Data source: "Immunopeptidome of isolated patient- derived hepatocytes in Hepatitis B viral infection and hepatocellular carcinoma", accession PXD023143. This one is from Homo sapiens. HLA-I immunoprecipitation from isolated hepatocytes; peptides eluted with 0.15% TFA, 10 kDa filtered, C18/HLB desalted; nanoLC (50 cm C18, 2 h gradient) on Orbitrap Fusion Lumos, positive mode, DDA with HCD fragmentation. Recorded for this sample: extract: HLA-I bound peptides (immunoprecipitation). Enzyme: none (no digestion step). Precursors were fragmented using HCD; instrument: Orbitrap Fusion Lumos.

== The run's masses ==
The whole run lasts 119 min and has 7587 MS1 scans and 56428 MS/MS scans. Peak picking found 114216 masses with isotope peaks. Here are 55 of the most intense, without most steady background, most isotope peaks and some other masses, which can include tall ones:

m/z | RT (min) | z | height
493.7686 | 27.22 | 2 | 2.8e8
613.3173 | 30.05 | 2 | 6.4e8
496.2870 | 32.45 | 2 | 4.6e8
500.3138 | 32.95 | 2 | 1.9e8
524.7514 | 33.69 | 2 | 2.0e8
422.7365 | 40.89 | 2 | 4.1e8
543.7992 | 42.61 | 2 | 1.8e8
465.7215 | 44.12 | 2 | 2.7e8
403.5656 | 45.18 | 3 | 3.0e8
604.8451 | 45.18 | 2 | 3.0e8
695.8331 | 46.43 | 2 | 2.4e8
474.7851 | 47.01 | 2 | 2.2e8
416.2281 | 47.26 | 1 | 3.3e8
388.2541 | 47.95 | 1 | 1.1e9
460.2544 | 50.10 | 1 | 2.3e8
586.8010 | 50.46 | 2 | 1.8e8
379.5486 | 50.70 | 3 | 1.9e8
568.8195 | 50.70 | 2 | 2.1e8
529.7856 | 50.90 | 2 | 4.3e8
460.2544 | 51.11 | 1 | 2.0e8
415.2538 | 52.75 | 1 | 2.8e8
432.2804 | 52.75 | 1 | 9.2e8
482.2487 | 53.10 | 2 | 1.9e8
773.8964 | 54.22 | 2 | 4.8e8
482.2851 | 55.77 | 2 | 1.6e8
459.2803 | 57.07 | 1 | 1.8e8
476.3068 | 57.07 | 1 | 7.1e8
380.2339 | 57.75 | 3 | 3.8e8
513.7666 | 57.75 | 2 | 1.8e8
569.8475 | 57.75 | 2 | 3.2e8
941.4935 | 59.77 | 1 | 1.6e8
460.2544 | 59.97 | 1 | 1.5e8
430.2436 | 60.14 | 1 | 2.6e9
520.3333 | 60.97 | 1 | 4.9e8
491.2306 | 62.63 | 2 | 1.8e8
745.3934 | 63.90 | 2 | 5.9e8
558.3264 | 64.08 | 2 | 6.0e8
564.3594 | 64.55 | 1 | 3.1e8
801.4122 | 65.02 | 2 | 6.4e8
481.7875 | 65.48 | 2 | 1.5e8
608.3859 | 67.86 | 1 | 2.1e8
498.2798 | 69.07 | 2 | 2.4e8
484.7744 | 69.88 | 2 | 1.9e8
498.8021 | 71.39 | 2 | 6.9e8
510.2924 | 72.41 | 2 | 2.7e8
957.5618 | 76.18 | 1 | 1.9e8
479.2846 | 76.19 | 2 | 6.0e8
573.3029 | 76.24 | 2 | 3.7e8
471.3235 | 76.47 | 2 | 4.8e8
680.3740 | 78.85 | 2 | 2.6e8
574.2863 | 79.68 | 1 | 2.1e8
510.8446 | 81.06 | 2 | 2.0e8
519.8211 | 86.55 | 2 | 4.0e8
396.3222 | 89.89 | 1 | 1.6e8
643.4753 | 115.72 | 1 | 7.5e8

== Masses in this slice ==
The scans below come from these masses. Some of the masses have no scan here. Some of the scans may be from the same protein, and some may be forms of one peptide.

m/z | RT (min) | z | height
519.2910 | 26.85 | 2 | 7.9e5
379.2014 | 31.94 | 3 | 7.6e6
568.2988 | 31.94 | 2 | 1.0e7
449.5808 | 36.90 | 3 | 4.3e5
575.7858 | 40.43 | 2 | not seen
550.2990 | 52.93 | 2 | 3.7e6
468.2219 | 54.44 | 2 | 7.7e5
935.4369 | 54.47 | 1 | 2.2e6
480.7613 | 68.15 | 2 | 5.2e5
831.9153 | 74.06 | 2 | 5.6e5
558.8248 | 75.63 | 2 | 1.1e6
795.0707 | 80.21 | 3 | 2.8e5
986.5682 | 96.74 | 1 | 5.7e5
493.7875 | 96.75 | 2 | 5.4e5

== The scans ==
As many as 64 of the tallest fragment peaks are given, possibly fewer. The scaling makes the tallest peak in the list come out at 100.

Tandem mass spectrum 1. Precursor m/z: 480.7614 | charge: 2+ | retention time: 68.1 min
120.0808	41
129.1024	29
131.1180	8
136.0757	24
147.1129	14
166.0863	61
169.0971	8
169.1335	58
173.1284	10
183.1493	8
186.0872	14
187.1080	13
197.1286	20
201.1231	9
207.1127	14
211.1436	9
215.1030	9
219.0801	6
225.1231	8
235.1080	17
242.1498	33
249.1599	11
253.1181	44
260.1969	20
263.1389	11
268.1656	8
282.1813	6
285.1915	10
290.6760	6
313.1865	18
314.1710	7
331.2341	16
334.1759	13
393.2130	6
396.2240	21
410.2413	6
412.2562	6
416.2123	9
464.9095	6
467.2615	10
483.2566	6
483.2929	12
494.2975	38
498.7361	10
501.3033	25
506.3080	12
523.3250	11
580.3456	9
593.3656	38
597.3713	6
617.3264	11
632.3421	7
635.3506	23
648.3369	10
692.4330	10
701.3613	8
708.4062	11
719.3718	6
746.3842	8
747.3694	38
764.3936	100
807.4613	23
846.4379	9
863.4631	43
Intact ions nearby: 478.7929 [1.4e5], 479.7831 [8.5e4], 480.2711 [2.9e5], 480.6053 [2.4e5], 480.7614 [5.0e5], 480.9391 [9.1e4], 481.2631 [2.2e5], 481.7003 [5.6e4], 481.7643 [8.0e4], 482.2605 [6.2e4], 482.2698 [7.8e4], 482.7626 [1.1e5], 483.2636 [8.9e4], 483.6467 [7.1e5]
ID: LQAPLGQSF [high]
Labelled peaks:
ion	m/z
imm F	120.08
y(1)	166.09
b(2)-NH3	225.12
y(2)-H2O	235.11
b(2)	242.15
y(2)	253.12
internal PLG	268.17
internal APL	282.18
a(3)	285.19
b(3)	313.19
b(4)-NH3	393.21
internal PLGQ	396.22
b(4)	410.24
internal PLGQS	483.26
b(5)	523.33
b(6)	580.35
y(6)	648.34
y(7)-H2O	701.36
b(7)	708.41
y(7)	719.37

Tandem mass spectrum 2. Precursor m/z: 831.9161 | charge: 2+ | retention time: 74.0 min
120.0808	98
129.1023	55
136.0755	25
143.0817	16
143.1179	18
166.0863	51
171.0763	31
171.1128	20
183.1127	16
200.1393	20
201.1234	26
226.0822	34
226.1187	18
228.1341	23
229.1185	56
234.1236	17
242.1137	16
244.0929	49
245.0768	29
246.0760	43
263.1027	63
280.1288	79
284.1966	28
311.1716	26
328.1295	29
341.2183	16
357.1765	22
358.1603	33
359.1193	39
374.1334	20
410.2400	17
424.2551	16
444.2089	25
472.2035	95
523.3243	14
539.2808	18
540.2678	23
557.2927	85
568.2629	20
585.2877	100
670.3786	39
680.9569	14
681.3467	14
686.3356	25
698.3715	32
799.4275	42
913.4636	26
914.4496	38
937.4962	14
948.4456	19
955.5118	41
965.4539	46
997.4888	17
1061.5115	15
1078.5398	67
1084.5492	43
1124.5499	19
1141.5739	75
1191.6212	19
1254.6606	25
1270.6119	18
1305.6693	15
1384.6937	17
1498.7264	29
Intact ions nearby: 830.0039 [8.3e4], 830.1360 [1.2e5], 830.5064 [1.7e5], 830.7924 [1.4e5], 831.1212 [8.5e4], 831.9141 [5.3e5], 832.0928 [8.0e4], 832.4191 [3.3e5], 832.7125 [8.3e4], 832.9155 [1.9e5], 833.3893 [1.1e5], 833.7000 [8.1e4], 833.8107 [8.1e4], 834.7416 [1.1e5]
ID: IDENILKEEGIENF [high]
Labelled peaks:
ion	m/z
imm F	120.08
internal GI-CO	143.12
y(1)	166.09
internal GI	171.11
internal NI-CO	200.14
a(2)	201.12
internal EN-H2O	226.08
internal NI	228.13
b(2)	229.12
internal EN	244.09
internal DE	245.08
y(2)-NH3	263.10
y(2)	280.13
internal NIL	341.22
internal ENI	357.18
b(3)	358.16
internal DEN	359.12
a(4)	444.21
b(4)	472.20
a(5)	557.29
b(5)-NH3	568.26
b(5)	585.29
a(6)	670.38
b(6)-NH3	681.35
b(6)	698.37
b(8)-H2O	937.50
b(8)	955.51
y(8)	965.45
y(9)-NH3	1061.51
y(9)	1078.54
b(9)	1084.55
b(10)-NH3	1124.55
b(10)	1141.57
y(10)	1191.62
b(11)	1254.66
y(11)	1305.67

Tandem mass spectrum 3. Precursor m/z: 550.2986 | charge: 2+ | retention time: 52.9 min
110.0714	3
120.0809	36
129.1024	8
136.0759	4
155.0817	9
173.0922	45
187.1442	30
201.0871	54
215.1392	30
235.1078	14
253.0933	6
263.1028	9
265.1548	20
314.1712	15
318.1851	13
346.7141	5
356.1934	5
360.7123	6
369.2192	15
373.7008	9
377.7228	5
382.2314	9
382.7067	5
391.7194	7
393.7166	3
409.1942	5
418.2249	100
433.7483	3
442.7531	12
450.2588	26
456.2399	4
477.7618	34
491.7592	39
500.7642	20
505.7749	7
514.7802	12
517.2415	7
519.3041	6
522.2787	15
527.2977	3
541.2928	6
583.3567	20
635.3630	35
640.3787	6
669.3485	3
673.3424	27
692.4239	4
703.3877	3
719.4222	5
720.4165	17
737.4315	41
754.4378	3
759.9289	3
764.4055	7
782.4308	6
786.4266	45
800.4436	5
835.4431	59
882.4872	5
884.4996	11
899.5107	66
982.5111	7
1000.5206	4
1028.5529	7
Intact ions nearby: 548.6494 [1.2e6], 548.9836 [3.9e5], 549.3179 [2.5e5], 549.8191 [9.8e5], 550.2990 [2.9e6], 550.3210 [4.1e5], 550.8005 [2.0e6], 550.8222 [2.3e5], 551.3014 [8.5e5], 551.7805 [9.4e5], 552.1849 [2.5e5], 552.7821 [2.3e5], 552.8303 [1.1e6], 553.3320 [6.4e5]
ID: AELLRHDFV [high]
Labelled peaks:
ion	m/z
imm H	110.07
imm F	120.08
a(2)	173.09
b(2)	201.09
internal DF-CO	235.11
internal HD	253.09
internal DF	263.10
y(2)	265.15
b(3)	314.17
b(6)(2+)	360.71
y(6)(2+)	393.72
internal RHD	409.19
b(7)(2+)	418.22
y(7)(2+)	450.26
b(8)(2+)	491.76
y(8)-H2O(2+)	505.77
y(8)(2+)	514.78
y(4)	517.24
internal LRHD	522.28
parent-H2O(2+)	541.29
b(5)	583.36
y(5)	673.34
a(6)	692.42
b(6)-NH3	703.39
b(6)	720.42
y(6)	786.43
b(7)	835.44
y(7)-NH3	882.49
y(7)	899.51
b(8)	982.51
y(8)	1028.55
Another precursor seems to contribute: TLFPGKVHSL [z=2] - b(2) 215.14, y(3) 356.19, y(6) 640.38, y(7) 737.43, y(8) 884.50

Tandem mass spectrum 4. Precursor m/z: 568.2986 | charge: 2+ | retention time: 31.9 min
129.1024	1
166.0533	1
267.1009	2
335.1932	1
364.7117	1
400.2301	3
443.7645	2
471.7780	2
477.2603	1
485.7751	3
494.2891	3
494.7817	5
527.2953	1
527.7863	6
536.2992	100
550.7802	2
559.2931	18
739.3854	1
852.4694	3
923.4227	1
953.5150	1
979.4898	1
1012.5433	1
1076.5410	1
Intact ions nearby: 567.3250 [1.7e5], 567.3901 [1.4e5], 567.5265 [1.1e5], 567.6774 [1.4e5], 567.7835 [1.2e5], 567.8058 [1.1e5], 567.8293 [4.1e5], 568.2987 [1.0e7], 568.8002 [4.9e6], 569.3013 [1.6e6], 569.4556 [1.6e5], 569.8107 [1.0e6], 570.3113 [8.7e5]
ID: RENIRSLTM(ox) [fairly high]; else RTPSRASLTM(ox) [very low]
Labelled peaks (top candidate):
ion	m/z
y(1)	166.05
y(2)	267.10
b(5)(2+)	335.19
b(8)-NH3(2+)	477.26
b(8)(2+)	485.78
parent-CH4SO(2+)	536.30
parent-H2O(2+)	559.29
b(6)-NH3	739.39
b(7)-NH3	852.47
b(8)-NH3	953.52
y(8)	979.49

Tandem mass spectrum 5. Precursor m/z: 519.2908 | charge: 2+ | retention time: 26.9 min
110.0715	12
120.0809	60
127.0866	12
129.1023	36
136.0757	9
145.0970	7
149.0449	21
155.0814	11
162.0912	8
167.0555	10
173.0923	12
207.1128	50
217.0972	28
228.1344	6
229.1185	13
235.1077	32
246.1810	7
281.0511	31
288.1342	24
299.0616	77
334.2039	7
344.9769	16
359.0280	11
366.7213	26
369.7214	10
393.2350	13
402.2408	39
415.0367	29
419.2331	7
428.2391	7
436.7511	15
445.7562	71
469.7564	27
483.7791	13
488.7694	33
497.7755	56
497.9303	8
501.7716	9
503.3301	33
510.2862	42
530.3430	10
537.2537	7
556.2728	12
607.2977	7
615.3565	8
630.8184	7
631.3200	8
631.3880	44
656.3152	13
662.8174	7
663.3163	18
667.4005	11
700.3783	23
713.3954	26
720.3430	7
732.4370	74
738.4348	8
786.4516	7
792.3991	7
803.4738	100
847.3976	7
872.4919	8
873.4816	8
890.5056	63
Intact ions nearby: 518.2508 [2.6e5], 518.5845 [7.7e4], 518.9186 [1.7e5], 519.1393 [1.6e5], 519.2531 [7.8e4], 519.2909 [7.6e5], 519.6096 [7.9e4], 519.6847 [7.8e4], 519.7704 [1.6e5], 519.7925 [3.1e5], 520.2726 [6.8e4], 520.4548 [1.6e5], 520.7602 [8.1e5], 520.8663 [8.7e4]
ID: FSATQTRKV [high]
Labelled peaks:
ion	m/z
imm F	120.08
internal AT-CO	145.10
internal AT-H2O	155.08
internal AT	173.09
a(2)	207.11
b(2)-H2O	217.10
b(2)	235.11
y(2)	246.18
b(3)-H2O	288.13
y(6)(2+)	366.72
y(7)-H2O(2+)	393.24
y(7)(2+)	402.24
y(8)-H2O(2+)	436.75
y(8)(2+)	445.76
y(4)	503.33
parent-H2O(2+)	510.29
y(5)	631.39
y(6)	732.44
y(7)-NH3	786.45
b(7)	792.40
y(7)	803.47
y(8)-H2O	872.49
y(8)-NH3	873.48
y(8)	890.51

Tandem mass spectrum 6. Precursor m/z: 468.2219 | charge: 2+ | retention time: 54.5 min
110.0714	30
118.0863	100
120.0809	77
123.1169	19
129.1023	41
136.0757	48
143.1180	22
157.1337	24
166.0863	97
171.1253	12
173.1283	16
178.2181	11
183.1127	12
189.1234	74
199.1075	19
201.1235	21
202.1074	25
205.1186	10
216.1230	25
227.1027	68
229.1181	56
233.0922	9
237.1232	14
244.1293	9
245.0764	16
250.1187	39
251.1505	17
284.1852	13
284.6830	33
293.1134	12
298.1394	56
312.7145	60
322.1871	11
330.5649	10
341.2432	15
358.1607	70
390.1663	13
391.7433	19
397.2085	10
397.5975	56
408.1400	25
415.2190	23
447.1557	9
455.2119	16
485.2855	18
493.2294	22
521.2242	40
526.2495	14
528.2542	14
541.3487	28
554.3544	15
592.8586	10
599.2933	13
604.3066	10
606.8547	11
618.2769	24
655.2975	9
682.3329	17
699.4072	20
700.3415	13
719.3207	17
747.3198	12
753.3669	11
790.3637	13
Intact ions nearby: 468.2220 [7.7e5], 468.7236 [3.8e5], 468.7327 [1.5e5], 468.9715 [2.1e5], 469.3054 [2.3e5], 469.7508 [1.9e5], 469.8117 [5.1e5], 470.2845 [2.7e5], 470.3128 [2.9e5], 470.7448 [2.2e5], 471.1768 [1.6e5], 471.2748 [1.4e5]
ID: LDEYPEAV [high]
Labelled peaks:
ion	m/z
y(1)	118.09
imm Y	136.08
y(2)	189.12
a(2)	201.12
b(2)	229.12
internal PEA	298.14
b(3)	358.16
internal EYP	390.17
y(4)-H2O	397.21
internal DEY	408.14
y(4)	415.22
a(4)	493.23
b(4)	521.22
b(5)	618.28
a(6)	719.32
b(6)	747.32

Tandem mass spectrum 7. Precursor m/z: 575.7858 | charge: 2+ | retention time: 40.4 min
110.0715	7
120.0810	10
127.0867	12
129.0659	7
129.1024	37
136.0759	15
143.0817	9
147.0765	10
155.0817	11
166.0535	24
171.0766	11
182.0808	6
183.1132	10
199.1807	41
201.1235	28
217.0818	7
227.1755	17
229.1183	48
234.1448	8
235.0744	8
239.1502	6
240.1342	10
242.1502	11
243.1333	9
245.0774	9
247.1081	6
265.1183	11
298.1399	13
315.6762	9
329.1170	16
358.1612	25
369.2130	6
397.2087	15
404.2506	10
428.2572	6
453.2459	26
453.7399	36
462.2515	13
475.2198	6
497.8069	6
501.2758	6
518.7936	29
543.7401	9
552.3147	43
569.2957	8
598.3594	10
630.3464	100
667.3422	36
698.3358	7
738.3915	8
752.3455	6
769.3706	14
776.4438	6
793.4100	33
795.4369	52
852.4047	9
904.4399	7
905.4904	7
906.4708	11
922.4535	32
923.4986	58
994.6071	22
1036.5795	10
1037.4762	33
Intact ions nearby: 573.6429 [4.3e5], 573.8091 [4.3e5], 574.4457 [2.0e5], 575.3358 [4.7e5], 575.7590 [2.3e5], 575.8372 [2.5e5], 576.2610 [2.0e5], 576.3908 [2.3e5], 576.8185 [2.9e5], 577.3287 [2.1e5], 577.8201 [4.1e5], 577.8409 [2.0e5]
Relative to scan 6, this peptide measures about 215.13 Da heavier. The peaks in common include scan 6's b(2) and b(3). Shifted by that mass: that scan's y(2) to 404.25 (y(4) here), y(4) to 630.35 (y(6) here).
ID: LDEYPEAVSK [high]
Labelled peaks:
ion	m/z
y(1)-H2O	129.10
imm Y	136.08
a(2)	201.12
b(2)	229.12
y(2)	234.14
internal PEA	298.14
y(6)(2+)	315.68
b(3)	358.16
y(7)(2+)	397.21
y(4)	404.25
y(6)	630.35
y(7)	793.41
y(8)-H2O	904.44
y(8)	922.45
y(9)	1037.48

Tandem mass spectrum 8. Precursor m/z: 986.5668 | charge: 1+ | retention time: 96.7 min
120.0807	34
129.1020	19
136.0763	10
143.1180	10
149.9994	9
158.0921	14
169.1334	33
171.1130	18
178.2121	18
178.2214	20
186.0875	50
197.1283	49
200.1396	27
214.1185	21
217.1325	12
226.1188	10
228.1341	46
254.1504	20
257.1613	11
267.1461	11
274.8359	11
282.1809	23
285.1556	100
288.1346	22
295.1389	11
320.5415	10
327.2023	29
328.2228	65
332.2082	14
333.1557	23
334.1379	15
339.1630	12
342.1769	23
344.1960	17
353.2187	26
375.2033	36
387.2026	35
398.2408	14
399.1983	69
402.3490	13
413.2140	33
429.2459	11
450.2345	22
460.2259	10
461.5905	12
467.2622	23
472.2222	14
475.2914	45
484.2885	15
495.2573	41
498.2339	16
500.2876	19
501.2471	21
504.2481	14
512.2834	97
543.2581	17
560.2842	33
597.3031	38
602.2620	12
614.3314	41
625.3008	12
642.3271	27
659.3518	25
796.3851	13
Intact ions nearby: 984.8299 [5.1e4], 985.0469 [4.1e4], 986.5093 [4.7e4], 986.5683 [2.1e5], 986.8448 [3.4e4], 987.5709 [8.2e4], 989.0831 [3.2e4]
ID: NAVNLFPVL [high]
Labelled peaks:
ion	m/z
imm F	120.08
a(2)	158.09
b(2)	186.09
a(3)	257.16
b(3)	285.16
internal VNL	327.20
y(3)	328.22
internal FPV	344.20
internal NLF	375.20
internal AVNL	398.24
b(4)	399.20
y(4)	475.29
a(5)	484.29
b(5)-NH3	495.26
b(5)	512.28
b(6)-NH3	642.33
b(6)	659.35

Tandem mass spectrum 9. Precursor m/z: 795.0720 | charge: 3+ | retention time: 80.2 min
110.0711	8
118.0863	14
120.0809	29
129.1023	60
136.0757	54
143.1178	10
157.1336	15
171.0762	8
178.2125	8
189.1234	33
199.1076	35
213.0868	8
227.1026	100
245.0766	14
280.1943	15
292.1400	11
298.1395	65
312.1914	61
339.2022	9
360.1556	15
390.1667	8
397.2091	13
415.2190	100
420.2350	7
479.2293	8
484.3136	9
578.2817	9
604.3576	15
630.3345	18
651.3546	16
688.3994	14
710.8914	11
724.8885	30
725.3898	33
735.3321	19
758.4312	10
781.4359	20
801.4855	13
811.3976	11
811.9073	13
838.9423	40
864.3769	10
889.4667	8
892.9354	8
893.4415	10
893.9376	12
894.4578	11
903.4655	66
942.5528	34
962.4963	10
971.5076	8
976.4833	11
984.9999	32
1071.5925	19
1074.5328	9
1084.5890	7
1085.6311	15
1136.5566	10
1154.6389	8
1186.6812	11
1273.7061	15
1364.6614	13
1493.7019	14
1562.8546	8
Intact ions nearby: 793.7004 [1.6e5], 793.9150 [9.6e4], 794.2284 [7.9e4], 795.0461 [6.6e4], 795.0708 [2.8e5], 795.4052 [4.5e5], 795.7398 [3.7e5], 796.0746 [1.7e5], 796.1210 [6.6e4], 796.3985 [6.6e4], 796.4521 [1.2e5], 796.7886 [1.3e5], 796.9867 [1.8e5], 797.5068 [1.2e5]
Against scan 6, this peptide measures about 1447.76 Da heavier. Recurring here: that scan's y(1), y(2) and y(4).
ID: AIKPGHPLQPDFFLDEYPEAV [high]
Labelled peaks:
ion	m/z
imm H	110.07
y(1)	118.09
imm F	120.08
imm Y	136.08
a(2)	157.13
y(2)	189.12
internal PE-CO	199.11
internal PD	213.09
internal PE	227.10
internal DE	245.08
internal PGH	292.14
internal PEA	298.14
internal PLQ	339.20
internal PDF	360.16
internal EYP	390.17
y(4)-H2O	397.21
y(4)	415.22
internal KPGH	420.24
y(5)	578.28
b(6)	604.36
internal PGHPLQ	630.33
b(12)(2+)	651.35
b(13)(2+)	724.89
b(13)(2+)+i	725.39
internal PDFFLD	735.33
b(14)(2+)	781.44
b(15)(2+)	838.94
b(16)-H2O(2+)	894.46
b(16)(2+)	903.47
b(9)	942.55
b(17)-NH3(2+)	976.48
b(17)(2+)	985.00
b(11)	1154.64
Another precursor seems to contribute: FGISTGNLITGLAAGAK [z=2] - y(8) 688.40, y(9) 801.49, y(12) 1085.63, y(13) 1186.68, y(14) 1273.71

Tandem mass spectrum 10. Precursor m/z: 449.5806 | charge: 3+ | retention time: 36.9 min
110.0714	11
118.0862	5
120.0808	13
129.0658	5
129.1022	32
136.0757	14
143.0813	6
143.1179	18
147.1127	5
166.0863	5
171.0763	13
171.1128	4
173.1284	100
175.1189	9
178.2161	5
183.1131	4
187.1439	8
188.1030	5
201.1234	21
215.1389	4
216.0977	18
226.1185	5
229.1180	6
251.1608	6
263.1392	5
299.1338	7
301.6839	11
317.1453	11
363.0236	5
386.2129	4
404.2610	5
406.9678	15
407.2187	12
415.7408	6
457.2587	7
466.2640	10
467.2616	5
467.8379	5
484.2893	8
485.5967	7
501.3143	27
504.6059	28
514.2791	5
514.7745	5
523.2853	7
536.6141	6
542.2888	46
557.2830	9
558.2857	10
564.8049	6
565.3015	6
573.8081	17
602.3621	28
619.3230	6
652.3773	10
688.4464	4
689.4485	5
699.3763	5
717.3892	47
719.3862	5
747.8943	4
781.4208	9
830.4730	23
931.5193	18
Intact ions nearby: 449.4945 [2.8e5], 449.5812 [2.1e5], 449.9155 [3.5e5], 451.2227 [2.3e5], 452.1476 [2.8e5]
ID: SLTNTLDTPTKR [high]
Labelled peaks:
ion	m/z
a(2)	173.13
y(1)	175.12
b(2)-H2O	183.11
internal LT-CO	187.14
internal TN-CO	188.10
b(2)	201.12
internal LT	215.14
internal TN	216.10
internal LD	229.12
y(4)(2+)	251.16
internal TNT-H2O	299.13
y(5)(2+)	301.68
internal TNT	317.15
y(3)	404.26
y(7)(2+)	415.74
y(8)-H2O(2+)	457.26
y(8)(2+)	466.26
y(4)-NH3	484.29
y(4)	501.31
y(9)-H2O(2+)	514.28
y(9)-NH3(2+)	514.77
y(9)(2+)	523.29
y(10)-H2O(2+)	564.80
y(10)-NH3(2+)	565.30
y(10)(2+)	573.81
y(5)	602.36
y(6)-H2O	699.38
y(6)	717.39
y(7)	830.47
y(8)	931.52

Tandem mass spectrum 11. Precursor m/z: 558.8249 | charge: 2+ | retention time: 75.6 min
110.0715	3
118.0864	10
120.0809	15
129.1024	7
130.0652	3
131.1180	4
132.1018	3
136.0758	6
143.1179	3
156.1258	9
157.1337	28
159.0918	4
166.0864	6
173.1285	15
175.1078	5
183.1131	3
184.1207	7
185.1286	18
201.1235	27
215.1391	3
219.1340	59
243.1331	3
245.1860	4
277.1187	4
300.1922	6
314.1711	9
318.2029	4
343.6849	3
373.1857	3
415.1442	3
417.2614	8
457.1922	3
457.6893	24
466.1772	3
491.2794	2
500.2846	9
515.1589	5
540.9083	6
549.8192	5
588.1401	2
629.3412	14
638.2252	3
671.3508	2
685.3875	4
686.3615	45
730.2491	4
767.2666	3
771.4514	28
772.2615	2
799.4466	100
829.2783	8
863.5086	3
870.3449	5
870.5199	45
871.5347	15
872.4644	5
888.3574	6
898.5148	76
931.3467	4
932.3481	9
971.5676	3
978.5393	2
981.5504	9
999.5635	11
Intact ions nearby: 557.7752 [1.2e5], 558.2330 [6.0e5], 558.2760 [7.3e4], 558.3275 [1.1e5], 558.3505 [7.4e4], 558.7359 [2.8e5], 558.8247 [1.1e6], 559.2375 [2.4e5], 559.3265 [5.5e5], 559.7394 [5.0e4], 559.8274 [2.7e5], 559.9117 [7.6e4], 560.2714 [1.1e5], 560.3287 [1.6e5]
ID: RLFPDGIVTV [high]
Labelled peaks:
ion	m/z
y(1)	118.09
imm F	120.08
y(2)-H2O	201.12
y(2)	219.13
y(3)-H2O	300.19
y(3)	318.20
b(6)(2+)	343.68
b(3)	417.26
b(9)-H2O(2+)	491.28
b(9)(2+)	500.28
parent-H2O(2+)	549.82
b(5)	629.34
b(6)	686.36
a(7)	771.45
b(7)	799.45
a(8)	870.52
b(8)	898.51
a(9)	971.57
b(9)-H2O	981.55
b(9)	999.56

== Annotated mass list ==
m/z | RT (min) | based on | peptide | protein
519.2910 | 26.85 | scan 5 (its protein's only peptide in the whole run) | FSATQTRKV | DDX18 (rests on one peptide)
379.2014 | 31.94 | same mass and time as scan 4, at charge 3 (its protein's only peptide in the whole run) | RENIRSLTM(ox) | SEPTIN10 (rests on one peptide)
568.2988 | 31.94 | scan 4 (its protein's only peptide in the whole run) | RENIRSLTM(ox) | SEPTIN10 (rests on one peptide)
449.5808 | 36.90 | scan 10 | SLTNTLDTPTKR | HSDL2
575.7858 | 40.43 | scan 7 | LDEYPEAVSK | HSDL2
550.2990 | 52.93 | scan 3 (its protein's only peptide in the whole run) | AELLRHDFV | TAOK3 (rests on one peptide)
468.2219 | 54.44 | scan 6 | LDEYPEAV | HSDL2
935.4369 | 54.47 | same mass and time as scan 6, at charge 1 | LDEYPEAV | HSDL2
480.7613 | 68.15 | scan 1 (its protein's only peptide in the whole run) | LQAPLGQSF | CD68 (rests on one peptide)
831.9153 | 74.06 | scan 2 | IDENILKEEGIENF | HSDL2
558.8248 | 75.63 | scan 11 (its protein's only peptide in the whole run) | RLFPDGIVTV | KLB (rests on one peptide)
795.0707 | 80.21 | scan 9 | AIKPGHPLQPDFFLDEYPEAV | HSDL2
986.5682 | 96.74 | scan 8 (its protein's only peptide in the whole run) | NAVNLFPVL | ABCG5 (rests on one peptide)
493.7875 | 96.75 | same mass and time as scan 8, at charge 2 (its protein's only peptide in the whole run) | NAVNLFPVL | ABCG5 (rests on one peptide)

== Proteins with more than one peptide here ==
- Scans 2, 6, 7, 9 and 10: 5 peptides of Hydroxysteroid dehydrogenase-like protein 2 (HSDL2, Q6YN16). These scans cover residues 106-117, 244-257 and 261-283 of its 418 residues.